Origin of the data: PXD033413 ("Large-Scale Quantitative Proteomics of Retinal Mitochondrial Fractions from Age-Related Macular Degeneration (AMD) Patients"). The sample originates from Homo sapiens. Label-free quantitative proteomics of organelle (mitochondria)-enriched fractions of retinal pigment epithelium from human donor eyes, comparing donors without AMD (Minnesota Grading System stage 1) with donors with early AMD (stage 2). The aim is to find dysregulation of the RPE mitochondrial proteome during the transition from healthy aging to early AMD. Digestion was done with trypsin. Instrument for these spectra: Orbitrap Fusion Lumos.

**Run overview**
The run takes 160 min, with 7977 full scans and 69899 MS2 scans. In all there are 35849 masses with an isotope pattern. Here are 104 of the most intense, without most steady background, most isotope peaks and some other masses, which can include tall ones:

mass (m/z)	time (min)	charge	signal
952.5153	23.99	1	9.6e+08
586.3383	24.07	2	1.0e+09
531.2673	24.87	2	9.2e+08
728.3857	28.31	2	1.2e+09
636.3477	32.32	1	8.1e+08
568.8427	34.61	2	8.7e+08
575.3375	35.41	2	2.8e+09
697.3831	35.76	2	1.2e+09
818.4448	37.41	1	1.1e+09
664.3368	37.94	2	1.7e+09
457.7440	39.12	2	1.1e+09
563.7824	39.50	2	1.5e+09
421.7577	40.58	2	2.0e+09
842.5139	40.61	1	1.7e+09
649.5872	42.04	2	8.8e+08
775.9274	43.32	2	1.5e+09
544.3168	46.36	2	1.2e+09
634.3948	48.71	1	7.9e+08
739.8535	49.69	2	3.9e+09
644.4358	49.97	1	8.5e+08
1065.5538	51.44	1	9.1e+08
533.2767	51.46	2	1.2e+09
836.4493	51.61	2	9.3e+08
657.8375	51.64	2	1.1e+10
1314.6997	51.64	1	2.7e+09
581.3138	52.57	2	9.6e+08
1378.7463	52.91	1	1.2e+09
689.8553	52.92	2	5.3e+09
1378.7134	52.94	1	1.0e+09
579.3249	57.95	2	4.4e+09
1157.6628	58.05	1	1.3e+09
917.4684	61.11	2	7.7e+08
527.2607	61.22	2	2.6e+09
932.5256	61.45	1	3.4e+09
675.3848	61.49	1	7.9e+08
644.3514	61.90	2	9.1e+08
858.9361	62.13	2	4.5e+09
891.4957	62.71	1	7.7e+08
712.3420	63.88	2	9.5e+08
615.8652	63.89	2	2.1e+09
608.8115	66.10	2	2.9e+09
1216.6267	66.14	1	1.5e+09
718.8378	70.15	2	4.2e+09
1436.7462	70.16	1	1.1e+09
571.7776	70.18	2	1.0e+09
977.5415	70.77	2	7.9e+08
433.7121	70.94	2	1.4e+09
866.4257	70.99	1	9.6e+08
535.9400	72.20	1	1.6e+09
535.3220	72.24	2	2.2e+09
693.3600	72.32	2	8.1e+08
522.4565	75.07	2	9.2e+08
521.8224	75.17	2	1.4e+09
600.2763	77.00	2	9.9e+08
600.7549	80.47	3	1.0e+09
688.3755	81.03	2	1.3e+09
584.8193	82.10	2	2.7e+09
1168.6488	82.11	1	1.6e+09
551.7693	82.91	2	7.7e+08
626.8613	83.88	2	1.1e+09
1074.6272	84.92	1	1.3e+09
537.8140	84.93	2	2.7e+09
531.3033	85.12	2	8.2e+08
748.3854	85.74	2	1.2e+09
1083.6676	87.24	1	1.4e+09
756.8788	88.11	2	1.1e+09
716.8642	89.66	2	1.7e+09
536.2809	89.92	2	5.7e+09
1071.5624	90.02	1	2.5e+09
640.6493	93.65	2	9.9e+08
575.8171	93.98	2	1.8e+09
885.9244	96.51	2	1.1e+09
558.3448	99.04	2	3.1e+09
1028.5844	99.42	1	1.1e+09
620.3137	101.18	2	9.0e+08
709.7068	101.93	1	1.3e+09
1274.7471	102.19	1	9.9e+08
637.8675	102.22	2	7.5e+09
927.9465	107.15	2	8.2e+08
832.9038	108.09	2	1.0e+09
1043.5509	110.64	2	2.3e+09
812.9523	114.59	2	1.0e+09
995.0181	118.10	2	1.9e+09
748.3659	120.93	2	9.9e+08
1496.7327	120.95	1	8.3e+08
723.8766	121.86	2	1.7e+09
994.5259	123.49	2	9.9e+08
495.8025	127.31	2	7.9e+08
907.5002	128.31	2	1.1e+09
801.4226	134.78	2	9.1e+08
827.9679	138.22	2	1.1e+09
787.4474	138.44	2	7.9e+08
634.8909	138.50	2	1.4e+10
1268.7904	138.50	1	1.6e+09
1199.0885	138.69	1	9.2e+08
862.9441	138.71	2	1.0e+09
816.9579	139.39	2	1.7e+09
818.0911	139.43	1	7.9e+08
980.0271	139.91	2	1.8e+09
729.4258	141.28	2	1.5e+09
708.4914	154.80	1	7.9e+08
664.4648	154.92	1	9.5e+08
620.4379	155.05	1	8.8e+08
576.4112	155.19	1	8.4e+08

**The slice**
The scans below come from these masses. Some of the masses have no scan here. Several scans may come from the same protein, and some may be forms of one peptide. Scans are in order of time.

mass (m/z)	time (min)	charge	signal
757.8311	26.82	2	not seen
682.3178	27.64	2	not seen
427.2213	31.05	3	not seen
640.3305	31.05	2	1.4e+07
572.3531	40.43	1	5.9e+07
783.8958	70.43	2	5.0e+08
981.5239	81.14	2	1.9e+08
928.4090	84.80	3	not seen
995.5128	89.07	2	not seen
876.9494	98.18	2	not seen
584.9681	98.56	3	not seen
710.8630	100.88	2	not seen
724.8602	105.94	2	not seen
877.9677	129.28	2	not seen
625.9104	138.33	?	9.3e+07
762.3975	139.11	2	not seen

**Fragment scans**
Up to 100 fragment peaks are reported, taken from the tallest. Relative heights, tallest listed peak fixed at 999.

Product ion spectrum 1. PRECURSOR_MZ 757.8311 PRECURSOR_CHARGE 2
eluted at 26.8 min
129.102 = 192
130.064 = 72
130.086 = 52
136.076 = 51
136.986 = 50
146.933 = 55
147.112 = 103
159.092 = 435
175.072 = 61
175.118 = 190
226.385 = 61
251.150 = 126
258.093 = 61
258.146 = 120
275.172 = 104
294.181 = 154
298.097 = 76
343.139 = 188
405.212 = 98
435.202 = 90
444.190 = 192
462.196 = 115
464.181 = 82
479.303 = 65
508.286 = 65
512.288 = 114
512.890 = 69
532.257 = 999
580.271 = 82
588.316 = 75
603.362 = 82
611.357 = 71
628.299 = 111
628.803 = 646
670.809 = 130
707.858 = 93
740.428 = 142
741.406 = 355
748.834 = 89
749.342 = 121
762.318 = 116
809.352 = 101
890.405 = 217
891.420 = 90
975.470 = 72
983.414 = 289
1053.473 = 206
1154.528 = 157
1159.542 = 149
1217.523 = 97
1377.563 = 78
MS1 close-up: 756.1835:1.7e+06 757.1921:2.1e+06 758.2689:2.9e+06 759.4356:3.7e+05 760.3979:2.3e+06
Labelled peaks:
147.112	y1 +K
275.172	y2 +Q
435.202	y3 +C(cam)
532.257	y4 +P
762.318	y6 +DD
890.405	y7 +K
1053.473	y8 +Y
1154.528	y9 +T
670.809	y10++ +W
175.072	b2 +SS
462.196	b4 +WT
983.414	b8
129.102	y1-H2O
130.086	y1-NH3
258.146	y2-NH3
343.139	b3-H2O
444.190	b4-H2O
748.834	parent-H2O++
258.093	internal-PC(cam)
136.076	immonium Y
159.092	immonium W
749.342	parent-H2O++ isotope
ID: SSWTYKDDPC(cam)QK
Confidence in the match: 99%

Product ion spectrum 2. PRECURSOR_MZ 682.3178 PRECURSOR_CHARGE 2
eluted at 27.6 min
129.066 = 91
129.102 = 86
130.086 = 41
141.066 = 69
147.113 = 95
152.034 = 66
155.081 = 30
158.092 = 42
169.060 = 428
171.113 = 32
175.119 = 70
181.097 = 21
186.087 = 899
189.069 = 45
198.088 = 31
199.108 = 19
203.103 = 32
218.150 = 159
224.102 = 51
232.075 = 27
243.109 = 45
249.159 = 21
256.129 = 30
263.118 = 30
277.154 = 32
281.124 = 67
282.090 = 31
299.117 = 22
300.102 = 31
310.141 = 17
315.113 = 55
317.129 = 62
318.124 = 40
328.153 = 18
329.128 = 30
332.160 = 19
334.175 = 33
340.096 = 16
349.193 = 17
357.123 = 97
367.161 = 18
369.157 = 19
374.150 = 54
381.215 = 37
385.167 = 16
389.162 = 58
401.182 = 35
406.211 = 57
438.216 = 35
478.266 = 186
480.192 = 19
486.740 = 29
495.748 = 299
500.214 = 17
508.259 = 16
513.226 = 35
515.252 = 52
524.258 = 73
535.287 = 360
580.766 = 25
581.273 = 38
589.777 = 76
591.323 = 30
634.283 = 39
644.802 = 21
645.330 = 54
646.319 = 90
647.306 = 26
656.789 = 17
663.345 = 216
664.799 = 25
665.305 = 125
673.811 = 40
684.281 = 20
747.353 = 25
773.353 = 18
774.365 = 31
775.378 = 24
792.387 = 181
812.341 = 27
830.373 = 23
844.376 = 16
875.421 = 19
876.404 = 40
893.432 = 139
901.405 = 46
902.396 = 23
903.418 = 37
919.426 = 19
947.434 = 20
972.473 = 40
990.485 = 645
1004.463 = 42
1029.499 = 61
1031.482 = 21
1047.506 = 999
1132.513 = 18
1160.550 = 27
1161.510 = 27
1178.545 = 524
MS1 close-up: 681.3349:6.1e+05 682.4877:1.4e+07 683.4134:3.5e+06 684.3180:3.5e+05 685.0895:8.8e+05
Labelled peaks:
147.113	y1 +K
218.150	y2 +A
381.215	y3 +Y
478.266	y4 +P
535.287	y5 +G
663.345	y6 +Q
792.387	y7 +E
893.432	y8 +T
990.485	y9 +P
495.748	y9++
1047.506	y10 +G
524.258	y10++
1178.545	y11 +M
589.777	y11++
186.087	b2 +GQ
317.129	b3 +M
374.150	b4 +G
129.102	y1-H2O
130.086	y1-NH3
646.319	y6-NH3
875.421	y8-H2O
876.404	y8-NH3
438.216	y8-H2O++
972.473	y9-H2O
486.740	y9-H2O++
1029.499	y10-H2O
515.252	y10-H2O++
1160.550	y11-H2O
1161.510	y11-NH3
580.766	y11-H2O++
644.802	y12-H2O++
169.060	b2-NH3
299.117	b3-H2O
300.102	b3-NH3
357.123	b4-NH3
158.092	a2
673.811	parent-NH3++
155.081	internal-GP
171.113	internal-PT-CO
181.097	internal-PT-H2O
189.069	internal-MG
199.108	internal-PT
256.129	internal-GPT
332.160	internal-PYA
513.226	internal-PTEQG
ID: GQMGPTEQGPYAK
Confidence in the match: 99%

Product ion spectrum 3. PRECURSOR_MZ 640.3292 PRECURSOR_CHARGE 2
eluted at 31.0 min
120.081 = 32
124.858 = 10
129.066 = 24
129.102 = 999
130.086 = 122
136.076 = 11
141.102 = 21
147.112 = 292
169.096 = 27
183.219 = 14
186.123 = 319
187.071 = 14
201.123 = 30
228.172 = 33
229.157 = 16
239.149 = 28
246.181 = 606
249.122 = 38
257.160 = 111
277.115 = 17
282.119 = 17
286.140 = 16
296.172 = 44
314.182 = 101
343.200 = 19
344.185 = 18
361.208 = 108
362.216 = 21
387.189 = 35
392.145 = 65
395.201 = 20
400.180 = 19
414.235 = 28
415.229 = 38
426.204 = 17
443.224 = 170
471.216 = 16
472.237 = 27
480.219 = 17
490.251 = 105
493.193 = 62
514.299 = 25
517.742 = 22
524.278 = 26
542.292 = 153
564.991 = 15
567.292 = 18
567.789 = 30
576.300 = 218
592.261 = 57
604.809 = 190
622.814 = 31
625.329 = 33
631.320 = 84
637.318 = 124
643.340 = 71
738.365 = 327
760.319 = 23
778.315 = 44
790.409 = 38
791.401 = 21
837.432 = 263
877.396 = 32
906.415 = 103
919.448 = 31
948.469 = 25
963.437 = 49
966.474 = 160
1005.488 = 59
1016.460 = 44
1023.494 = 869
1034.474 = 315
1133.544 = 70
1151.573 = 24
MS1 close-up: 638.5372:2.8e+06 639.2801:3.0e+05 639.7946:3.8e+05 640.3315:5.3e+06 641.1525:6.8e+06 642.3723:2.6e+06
Labelled peaks:
147.112	y1 +K
246.181	y2 +V
361.208	y3 +D
490.251	y4 +E
637.318	y5 +F
738.365	y6 +T
837.432	y7 +V
966.474	y8 +E
1023.494	y9 +G
576.300	y10++ +K
604.809	y11++ +G
129.066	b2 +AG
257.160	b3 +K
314.182	b4 +G
443.224	b5 +E
542.292	b6 +V
643.340	b7 +T
790.409	b8 +F
919.448	b9 +E
1034.474	b10 +D
517.742	b10++
1133.544	b11 +V
129.102	y1-H2O
130.086	y1-NH3
228.172	y2-H2O
229.157	y2-NH3
343.200	y3-H2O
472.237	y4-H2O
948.469	y8-H2O
1005.488	y9-H2O
567.292	y10-H2O++
567.789	y10-NH3++
239.149	b3-H2O
296.172	b4-H2O
524.278	b6-H2O
625.329	b7-H2O
1016.460	b10-H2O
415.229	a5
514.299	a6
631.320	parent-H2O++
186.123	internal-GK
187.071	internal-GE
201.123	internal-VT
249.122	internal-TF
286.140	internal-GEV
387.189	internal-GEVT
392.145	internal-FED
414.235	internal-KGEV
493.193	internal-TFED
120.081	immonium F
ID: AGKGEVTFEDVK
Confidence in the match: 99%

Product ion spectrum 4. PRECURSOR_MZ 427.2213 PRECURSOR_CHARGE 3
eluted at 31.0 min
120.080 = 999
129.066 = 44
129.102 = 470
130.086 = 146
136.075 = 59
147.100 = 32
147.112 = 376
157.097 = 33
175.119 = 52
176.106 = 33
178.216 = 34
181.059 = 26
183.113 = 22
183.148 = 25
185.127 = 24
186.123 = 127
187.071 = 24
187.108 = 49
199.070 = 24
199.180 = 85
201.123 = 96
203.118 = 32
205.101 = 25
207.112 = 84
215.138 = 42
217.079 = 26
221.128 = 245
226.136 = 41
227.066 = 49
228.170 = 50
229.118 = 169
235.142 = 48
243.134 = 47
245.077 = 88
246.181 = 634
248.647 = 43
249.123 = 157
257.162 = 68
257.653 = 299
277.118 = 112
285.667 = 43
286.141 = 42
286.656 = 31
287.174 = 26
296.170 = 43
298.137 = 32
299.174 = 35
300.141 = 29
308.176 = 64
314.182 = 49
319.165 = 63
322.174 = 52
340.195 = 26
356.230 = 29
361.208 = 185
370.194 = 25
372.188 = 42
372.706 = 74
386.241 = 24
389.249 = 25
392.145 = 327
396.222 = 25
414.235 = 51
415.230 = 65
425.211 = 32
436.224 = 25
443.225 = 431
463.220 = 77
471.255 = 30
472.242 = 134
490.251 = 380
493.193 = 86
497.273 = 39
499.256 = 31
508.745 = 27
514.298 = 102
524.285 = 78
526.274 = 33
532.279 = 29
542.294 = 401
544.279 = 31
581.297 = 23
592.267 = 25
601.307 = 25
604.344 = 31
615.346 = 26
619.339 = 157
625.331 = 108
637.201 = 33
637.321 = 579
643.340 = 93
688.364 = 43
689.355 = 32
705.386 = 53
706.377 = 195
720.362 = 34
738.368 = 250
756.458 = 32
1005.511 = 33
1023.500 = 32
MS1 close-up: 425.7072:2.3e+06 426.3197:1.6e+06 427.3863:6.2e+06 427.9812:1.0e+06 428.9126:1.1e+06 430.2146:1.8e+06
The same neutral mass as scan 3, at another charge and at about the same time. Shared peaks include that scan's b7, y1, y2, y3, y4, y5, y6 and y9.
Labelled peaks:
147.112	y1 +K
246.181	y2 +V
361.208	y3 +D
490.251	y4 +E
637.321	y5 +F
319.165	y5++
738.368	y6 +T
1023.500	y9 +GEV
129.066	b2 +AG
257.162	b3 +K
314.182	b4 +G
443.225	b5 +E
542.294	b6 +V
643.340	b7 +T
322.174	b7++
129.102	y1-H2O
130.086	y1-NH3
228.170	y2-H2O
472.242	y4-H2O
720.362	y6-H2O
120.080	b3-H2O++
296.170	b4-H2O
425.211	b5-H2O
524.285	b6-H2O
625.331	b7-H2O
415.230	a5
514.298	a6
615.346	a7
183.113	internal-VT-H2O
186.123	internal-GK
187.071	internal-GE
201.123	internal-VT
221.128	internal-TF-CO
227.066	internal-ED-H2O
229.118	internal-EV
245.077	internal-ED
249.123	internal-TF
277.118	internal-FE
286.141	internal-GEV
372.188	internal-GKGE
392.145	internal-FED
414.235	internal-KGEV
493.193	internal-TFED
ID: AGKGEVTFEDVK
Confidence in the match: 99%

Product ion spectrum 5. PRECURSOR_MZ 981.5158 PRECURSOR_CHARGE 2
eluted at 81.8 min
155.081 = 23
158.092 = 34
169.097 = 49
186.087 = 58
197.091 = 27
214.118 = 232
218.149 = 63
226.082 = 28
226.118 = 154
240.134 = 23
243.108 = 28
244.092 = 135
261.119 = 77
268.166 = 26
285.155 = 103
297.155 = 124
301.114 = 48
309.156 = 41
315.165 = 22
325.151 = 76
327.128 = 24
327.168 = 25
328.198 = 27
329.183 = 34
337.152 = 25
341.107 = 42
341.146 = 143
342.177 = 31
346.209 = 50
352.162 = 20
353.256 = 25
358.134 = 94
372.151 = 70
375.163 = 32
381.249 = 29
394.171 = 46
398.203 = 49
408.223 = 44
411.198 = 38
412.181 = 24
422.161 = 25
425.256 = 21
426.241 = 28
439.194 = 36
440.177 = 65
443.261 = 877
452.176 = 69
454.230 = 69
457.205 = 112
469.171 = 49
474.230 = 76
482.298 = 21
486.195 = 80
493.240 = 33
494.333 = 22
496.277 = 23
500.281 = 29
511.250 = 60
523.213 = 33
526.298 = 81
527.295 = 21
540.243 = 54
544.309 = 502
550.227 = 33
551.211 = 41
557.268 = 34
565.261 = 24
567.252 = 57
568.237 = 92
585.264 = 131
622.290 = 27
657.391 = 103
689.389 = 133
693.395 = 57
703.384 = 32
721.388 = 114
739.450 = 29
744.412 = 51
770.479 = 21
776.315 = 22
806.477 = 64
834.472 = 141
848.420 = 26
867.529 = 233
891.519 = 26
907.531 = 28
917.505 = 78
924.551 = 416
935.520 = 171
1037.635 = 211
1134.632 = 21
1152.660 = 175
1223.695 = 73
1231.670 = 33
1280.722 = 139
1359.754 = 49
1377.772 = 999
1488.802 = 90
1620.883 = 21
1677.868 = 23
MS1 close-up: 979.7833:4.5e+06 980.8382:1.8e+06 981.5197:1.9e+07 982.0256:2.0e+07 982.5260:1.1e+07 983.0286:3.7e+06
Labelled peaks:
218.149	y2 +AK
346.209	y3 +Q
443.261	y4 +P
544.309	y5 +T
657.391	y6 +I
770.479	y7 +L
867.529	y8 +P
924.551	y9 +G
1037.635	y10 +L
1152.660	y11 +D
1223.695	y12 +A
1280.722	y13 +G
1377.772	y14 +P
689.389	y14++
1677.868	y17 +GDQ
214.118	b2 +VN
285.155	b3 +A
342.177	b4 +G
457.205	b5 +D
585.264	b6 +Q
328.198	y3-H2O
329.183	y3-NH3
526.298	y5-H2O
907.531	y9-NH3
1359.754	y14-H2O
1488.802	y15-NH3
744.412	y15-H2O++
197.091	b2-NH3
325.151	b4-NH3
439.194	b5-H2O
440.177	b5-NH3
567.252	b6-H2O
568.237	b6-NH3
557.268	a6
155.081	internal-PG
158.092	internal-NA-CO
186.087	internal-NA
226.118	internal-QP
243.108	internal-NAG
244.092	internal-DQ
268.166	internal-LGP
297.155	internal-PQA
301.114	internal-GDQ
309.156	internal-TPQ-H2O
327.168	internal-TPQ
341.146	internal-DQP
358.134	internal-NAGD
372.151	internal-AGDQ
381.249	internal-LGPL
398.203	internal-TPQA
454.230	internal-PGADL
511.250	internal-PGADLG
ID: VNAGDQPGADLGPLITPQAK
Confidence in the match: 99%

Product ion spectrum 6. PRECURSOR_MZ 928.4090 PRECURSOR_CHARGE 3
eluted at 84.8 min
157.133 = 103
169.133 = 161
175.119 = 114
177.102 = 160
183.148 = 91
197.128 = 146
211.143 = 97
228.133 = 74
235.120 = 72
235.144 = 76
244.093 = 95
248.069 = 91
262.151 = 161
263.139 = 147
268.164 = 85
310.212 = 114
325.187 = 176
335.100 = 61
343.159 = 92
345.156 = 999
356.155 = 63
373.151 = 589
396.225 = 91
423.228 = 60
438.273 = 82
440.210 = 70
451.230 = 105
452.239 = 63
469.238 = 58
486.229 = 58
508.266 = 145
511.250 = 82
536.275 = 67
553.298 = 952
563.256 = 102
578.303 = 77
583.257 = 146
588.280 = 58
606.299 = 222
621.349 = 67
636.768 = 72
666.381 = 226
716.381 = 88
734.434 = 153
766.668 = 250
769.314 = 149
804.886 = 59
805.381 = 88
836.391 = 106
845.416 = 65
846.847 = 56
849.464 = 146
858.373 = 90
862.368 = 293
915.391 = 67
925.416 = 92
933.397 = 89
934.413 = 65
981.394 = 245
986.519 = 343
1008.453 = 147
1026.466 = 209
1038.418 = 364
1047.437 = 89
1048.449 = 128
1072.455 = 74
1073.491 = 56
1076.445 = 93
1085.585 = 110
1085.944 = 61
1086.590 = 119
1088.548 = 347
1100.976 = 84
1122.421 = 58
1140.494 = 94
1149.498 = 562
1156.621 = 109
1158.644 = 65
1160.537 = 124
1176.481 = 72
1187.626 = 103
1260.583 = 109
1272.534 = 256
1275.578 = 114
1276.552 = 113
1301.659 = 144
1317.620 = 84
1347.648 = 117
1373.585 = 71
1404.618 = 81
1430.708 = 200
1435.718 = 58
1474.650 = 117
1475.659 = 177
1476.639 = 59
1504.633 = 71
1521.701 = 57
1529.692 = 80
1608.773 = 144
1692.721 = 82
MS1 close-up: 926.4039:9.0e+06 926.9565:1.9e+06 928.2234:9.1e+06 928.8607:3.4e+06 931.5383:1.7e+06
Labelled peaks:
423.228	y3 +FEK
583.257	y4 +C(cam)
769.314	y6 +AD
981.394	y8 +PD
1038.418	y9 +G
1272.534	y11 +PH
636.768	y11++
1373.585	y12 +T
1504.633	y13 +M
1692.721	y15 +ST
846.847	y15++
915.391	y16++ +H
1072.455	y20++
1149.498	y22++ +PG
373.151	b4
486.229	b5 +L
1608.773	b17
804.886	b17++
1100.976	b23++
1140.494	y22-H2O++
1160.537	b13-H2O
345.156	a4
268.164	internal-LPG
325.187	internal-LPGG
356.155	internal-PGGGS
469.238	internal-PGGGSL
805.381	b17++ isotope
ID: (pyro)-QGGFLPGGGSLHSTMTPHGPDADC(cam)FEK
Confidence in the match: 99%
Likely interfering peptide: ITIVENVGSVEGLAYHR/2 at m/z 929.00, with y1 175.119, y6 716.381, y10 1088.548, y12 1301.659, y13 1430.708

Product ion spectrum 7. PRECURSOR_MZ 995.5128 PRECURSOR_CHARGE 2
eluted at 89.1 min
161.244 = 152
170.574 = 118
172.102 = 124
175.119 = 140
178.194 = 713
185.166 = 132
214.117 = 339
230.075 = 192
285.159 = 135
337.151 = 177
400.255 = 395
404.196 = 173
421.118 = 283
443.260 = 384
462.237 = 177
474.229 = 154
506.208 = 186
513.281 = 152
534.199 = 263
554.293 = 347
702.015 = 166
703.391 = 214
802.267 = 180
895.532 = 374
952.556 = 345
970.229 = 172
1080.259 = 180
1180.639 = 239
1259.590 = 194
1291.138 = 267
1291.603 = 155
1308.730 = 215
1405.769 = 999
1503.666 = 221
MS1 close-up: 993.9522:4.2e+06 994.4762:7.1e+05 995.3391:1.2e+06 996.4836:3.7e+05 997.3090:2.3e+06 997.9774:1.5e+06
Labelled peaks:
443.260	y4
895.532	y8
952.556	y9 +G
1180.639	y11 +DL
1308.730	y13 +GA
1405.769	y14 +P
703.391	y14++
214.117	b2 +VN
285.159	b3 +A
554.293	y5-H2O
ID: VNAGDQPGADLGPLIT(fo)PQAK
Confidence in the match: 40%

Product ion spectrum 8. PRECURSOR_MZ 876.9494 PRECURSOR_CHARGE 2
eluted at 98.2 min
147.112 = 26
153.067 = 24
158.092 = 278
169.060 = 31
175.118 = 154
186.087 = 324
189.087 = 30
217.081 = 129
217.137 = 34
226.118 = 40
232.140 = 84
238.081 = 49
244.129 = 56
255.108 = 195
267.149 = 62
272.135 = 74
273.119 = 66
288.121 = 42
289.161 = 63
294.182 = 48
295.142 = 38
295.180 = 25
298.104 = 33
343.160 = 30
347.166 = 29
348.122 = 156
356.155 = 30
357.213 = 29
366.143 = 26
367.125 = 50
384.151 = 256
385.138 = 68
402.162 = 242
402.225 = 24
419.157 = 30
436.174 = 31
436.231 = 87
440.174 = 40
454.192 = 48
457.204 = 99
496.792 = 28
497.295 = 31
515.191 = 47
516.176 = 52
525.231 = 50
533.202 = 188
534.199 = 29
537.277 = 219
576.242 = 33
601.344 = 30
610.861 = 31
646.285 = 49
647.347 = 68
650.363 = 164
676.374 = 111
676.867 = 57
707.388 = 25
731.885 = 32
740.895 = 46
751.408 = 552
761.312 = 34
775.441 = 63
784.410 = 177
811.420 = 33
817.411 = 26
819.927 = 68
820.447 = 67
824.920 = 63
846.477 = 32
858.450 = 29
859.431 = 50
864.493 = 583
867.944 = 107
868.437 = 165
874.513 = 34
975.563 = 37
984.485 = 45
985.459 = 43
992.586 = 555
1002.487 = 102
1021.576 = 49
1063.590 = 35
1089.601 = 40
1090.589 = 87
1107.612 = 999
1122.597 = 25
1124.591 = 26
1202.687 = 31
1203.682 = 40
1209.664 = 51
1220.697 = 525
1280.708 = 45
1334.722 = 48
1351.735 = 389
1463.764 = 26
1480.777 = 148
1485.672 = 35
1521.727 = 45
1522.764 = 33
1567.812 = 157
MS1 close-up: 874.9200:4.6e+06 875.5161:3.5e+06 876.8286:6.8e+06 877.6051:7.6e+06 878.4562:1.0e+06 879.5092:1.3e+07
Labelled peaks:
175.118	y1 +R
289.161	y2 +N
436.231	y3 +F
537.277	y4 +T
650.363	y5 +L
751.408	y6 +T
864.493	y7 +L
992.586	y8 +K
496.792	y8++
1107.612	y9 +D
1220.697	y10 +I
1351.735	y11 +M
676.374	y11++
1480.777	y12 +E
740.895	y12++
1567.812	y13 +S
784.410	y13++
819.927	y14++ +A
186.087	b2 +NA
273.119	b3 +S
402.162	b4 +E
533.202	b5 +M
646.285	b6 +I
761.312	b7 +D
1002.487	b9 +KL
272.135	y2-NH3
846.477	y7-H2O
975.563	y8-NH3
1089.601	y9-H2O
1090.589	y9-NH3
1202.687	y10-H2O
1203.682	y10-NH3
1334.722	y11-NH3
1463.764	y12-NH3
731.885	y12-H2O++
811.420	y14-NH3++
169.060	b2-NH3
255.108	b3-H2O
384.151	b4-H2O
385.138	b4-NH3
515.191	b5-H2O
516.176	b5-NH3
984.485	b9-H2O
985.459	b9-NH3
158.092	a2
867.944	parent-H2O++
868.437	parent-NH3++
189.087	internal-SE-CO
217.081	internal-SE
244.129	internal-DK
288.121	internal-ASE
348.122	internal-SEM
357.213	internal-IDK
419.157	internal-ASEM
497.295	y8++ isotope
ID: NASEMIDKLTLTFNR
Confidence in the match: 99%

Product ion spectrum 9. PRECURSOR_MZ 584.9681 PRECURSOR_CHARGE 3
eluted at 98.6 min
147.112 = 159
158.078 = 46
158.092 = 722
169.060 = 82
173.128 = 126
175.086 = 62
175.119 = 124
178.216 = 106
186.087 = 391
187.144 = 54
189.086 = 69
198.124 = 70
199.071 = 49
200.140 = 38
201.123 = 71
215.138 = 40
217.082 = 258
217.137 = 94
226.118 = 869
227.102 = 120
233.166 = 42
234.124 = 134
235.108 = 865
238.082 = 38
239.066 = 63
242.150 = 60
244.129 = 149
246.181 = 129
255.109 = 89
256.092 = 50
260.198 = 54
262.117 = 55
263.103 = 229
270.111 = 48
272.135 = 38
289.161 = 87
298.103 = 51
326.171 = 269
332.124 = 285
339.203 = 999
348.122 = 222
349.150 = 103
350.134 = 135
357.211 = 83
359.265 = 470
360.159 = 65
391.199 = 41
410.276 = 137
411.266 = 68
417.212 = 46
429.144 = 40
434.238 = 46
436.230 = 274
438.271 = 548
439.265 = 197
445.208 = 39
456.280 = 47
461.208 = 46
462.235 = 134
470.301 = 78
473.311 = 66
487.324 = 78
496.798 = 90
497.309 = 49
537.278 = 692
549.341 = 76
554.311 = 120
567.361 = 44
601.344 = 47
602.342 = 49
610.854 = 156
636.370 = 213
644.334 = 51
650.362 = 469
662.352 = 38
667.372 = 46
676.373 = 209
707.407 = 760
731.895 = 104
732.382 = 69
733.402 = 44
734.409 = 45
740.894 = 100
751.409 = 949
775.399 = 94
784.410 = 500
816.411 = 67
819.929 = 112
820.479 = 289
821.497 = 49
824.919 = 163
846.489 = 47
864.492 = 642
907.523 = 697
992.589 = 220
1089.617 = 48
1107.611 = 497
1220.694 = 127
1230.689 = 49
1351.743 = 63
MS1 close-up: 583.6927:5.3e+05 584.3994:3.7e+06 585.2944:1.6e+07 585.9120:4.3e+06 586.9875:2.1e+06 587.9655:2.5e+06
Same neutral mass as scan 8, at another charge and at about the same time. The peaks in common include scan 8's y8++, y9, y10, y11, y11++, y12++, y13++ and y14++.
Labelled peaks:
175.119	y1 +R
289.161	y2 +N
436.230	y3 +F
537.278	y4 +T
650.362	y5 +L
751.409	y6 +T
864.492	y7 +L
992.589	y8 +K
496.798	y8++
1107.611	y9 +D
554.311	y9++
1220.694	y10 +I
610.854	y10++
1351.743	y11 +M
676.373	y11++
740.894	y12++ +E
784.410	y13++ +S
819.929	y14++ +A
186.087	b2 +NA
445.208	b8++
272.135	y2-NH3
733.402	y6-H2O
846.489	y7-H2O
602.342	y10-NH3++
667.372	y11-H2O++
731.895	y12-H2O++
732.382	y12-NH3++
775.399	y13-H2O++
169.060	b2-NH3
255.109	b3-H2O
256.092	b3-NH3
158.092	a2
187.144	internal-LT-CO
189.086	internal-SE-CO
199.071	internal-SE-H2O
215.138	internal-LT
217.082	internal-SE
234.124	internal-FN-CO
244.129	internal-DK
262.117	internal-FN
348.122	internal-SEM
357.211	internal-IDK
360.159	internal-MID
461.208	internal-SEMI
ID: NASEMIDKLTLTFNR
Confidence in the match: 99%

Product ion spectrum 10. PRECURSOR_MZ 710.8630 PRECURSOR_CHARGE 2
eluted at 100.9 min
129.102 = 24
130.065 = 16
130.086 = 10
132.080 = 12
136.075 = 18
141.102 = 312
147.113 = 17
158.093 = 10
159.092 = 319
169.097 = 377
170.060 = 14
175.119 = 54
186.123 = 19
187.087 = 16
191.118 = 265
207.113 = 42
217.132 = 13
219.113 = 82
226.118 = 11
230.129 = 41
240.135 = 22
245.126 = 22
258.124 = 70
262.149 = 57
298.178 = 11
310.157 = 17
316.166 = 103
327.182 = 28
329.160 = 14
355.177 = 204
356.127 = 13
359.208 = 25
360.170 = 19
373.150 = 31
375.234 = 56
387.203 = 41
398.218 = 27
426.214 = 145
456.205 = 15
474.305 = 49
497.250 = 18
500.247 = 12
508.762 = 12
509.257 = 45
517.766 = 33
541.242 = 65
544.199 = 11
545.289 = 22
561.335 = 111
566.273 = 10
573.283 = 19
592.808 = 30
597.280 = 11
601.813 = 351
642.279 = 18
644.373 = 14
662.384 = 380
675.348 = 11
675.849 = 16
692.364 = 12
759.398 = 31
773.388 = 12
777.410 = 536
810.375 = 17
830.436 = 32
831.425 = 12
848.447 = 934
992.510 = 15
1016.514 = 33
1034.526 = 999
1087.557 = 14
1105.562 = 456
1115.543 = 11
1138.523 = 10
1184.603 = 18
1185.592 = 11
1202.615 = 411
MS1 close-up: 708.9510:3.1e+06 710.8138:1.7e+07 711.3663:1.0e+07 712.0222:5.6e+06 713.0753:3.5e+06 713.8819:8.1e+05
Labelled peaks:
175.119	y1 +R
262.149	y2 +S
375.234	y3 +L
474.305	y4 +V
561.335	y5 +S
662.384	y6 +T
777.410	y7 +D
848.447	y8 +A
1034.526	y9 +W
517.766	y9++
1105.562	y10 +A
1202.615	y11 +P
601.813	y11++
675.348	y12++ +F
219.113	b2 +AF
316.166	b3 +P
387.203	b4 +A
573.283	b5 +W
158.093	y1-NH3
245.126	y2-NH3
644.373	y6-H2O
759.398	y7-H2O
830.436	y8-H2O
831.425	y8-NH3
1016.514	y9-H2O
508.762	y9-H2O++
509.257	y9-NH3++
1087.557	y10-H2O
1184.603	y11-H2O
1185.592	y11-NH3
592.808	y11-H2O++
191.118	a2
359.208	a4
545.289	a5
141.102	internal-PA-CO
169.097	internal-PA
230.129	internal-AW-CO
258.124	internal-AW
329.160	internal-AWA
355.177	internal-PAW
373.150	internal-WAD
426.214	internal-PAWA
541.242	internal-PAWAD
159.092	immonium W
675.849	y12++ isotope
ID: AFPAWADTSVLSR
Confidence in the match: 99%

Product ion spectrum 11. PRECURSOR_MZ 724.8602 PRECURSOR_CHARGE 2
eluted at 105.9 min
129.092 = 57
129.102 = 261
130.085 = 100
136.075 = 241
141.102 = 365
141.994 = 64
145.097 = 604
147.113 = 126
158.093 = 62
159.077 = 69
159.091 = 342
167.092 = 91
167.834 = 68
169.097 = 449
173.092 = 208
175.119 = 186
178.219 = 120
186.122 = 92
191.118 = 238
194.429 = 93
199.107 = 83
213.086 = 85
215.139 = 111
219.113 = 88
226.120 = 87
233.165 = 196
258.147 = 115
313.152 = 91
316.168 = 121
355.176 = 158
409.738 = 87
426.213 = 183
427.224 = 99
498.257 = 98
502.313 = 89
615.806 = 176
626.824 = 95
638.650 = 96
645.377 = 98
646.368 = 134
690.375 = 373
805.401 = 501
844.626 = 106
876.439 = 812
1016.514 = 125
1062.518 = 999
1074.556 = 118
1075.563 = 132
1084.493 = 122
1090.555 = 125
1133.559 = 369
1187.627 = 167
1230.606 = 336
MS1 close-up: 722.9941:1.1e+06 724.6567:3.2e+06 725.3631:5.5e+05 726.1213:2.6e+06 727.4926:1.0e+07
Labelled peaks:
175.119	y1 +R
690.375	y6
805.401	y7 +D
876.439	y8 +A
1062.518	y9 +W
1133.559	y10 +A
1230.606	y11 +P
615.806	y11++
219.113	b2 +AF
316.168	b3 +P
158.093	y1-NH3
191.118	a2
141.102	internal-PA-CO
169.097	internal-PA
355.176	internal-PAW
426.213	internal-PAWA
159.091	immonium W
ID: AFPAWADTSVLS(fo)R
Confidence in the match: 40%
Other candidates: AFPAWADTS(fo)VLSR - 35%; AFPAWADT(fo)SVLSR - 15%

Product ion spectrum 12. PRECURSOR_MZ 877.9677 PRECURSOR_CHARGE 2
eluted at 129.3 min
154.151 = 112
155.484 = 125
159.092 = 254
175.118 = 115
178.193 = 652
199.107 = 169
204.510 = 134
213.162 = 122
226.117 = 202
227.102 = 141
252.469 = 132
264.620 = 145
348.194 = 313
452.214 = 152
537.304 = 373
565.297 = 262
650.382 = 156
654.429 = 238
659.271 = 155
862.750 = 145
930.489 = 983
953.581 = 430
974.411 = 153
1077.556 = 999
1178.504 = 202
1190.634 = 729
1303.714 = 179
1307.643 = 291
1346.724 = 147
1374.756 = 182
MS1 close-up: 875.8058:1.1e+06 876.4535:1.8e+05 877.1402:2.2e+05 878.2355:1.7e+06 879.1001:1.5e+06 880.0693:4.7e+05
Labelled peaks:
175.118	y1 +R
930.489	y8
1077.556	y9 +F
1190.634	y10 +L
1303.714	y11 +L
1374.756	y12 +A
227.102	b2 +PE
452.214	b5 +GPA
565.297	b6 +L
199.107	a2
537.304	a6
226.117	internal-GPA
ID: PEGPALLFPESELSIR
Confidence in the match: 90%

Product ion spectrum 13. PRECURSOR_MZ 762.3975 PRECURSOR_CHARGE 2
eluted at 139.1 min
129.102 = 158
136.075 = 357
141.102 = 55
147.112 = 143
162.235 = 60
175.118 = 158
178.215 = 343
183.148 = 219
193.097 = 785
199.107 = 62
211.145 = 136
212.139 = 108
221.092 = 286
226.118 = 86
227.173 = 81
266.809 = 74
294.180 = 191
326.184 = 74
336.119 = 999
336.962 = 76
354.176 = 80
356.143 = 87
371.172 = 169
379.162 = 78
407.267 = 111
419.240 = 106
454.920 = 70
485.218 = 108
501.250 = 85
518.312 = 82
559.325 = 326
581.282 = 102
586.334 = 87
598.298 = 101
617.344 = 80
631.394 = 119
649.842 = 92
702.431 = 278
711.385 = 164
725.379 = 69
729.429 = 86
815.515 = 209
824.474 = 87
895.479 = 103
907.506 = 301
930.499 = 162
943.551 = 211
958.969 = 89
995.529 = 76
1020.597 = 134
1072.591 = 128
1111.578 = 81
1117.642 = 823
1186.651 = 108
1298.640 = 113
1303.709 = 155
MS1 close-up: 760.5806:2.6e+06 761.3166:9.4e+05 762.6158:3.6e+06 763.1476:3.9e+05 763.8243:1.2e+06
Labelled peaks:
147.112	y1 +K
294.180	y2 +F
407.267	y3 +L
907.506	y7
1020.597	y8 +L
1117.642	y9 +P
559.325	y9++
1303.709	y11 +DA
221.092	b2 +GY
336.119	b3 +D
129.102	y1-H2O
586.334	y10-NH3++
725.379	y12-NH3++
193.097	a2
183.148	internal-PL-CO
211.145	internal-PL
227.173	internal-LL
371.172	internal-PLC(cam)
485.218	internal-PLC(cam)N
501.250	internal-LC(cam)NL
598.298	internal-PLC(cam)NL
711.385	internal-PLC(cam)NLL
136.075	immonium Y
ID: GYDAPLC(cam)NLLLFK
Confidence in the match: 99%

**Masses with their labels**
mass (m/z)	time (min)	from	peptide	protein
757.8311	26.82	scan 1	SSWTYKDDPC(cam)QK	CLCC1
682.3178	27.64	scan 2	GQMGPTEQGPYAK	CLCC1
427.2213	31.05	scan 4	AGKGEVTFEDVK	SLC25A13
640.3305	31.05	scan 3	AGKGEVTFEDVK	SLC25A13
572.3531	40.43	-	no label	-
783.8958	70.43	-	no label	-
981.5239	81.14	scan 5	VNAGDQPGADLGPLITPQAK	ALDH6A1
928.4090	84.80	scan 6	(pyro)-QGGFLPGGGSLHSTMTPHGPDADC(cam)FEK	HGD
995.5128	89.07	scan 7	VNAGDQPGADLGPLIT(fo)PQAK (only a guess)	ALDH6A1, if the peptide is right
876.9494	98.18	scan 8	NASEMIDKLTLTFNR	ATP5F1C
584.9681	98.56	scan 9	NASEMIDKLTLTFNR	ATP5F1C
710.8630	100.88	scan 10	AFPAWADTSVLSR	ALDH6A1
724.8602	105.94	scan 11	AFPAWADTSVLS(fo)R (site uncertain)	ALDH6A1
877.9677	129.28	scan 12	PEGPALLFPESELSIR	SLC39A11
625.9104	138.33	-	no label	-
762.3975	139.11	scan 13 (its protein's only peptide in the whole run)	GYDAPLC(cam)NLLLFK	ACSL4 (rests on one peptide)

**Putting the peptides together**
- Scans 1 and 2: 2 peptides of Chloride channel CLIC-like protein 1 (CLCC1, Q96S66). These scans cover residues 270-281 and 402-414 of its 551 residues.
- Scans 5, 10 and 11: 2 peptides of Methylmalonate-semialdehyde/malonate-semialdehyde dehydrogenase [acylating], mitochondrial (ALDH6A1, Q02252). These scans cover residues 89-101 and 345-364 of its 535 residues. Scan 7 may belong here too.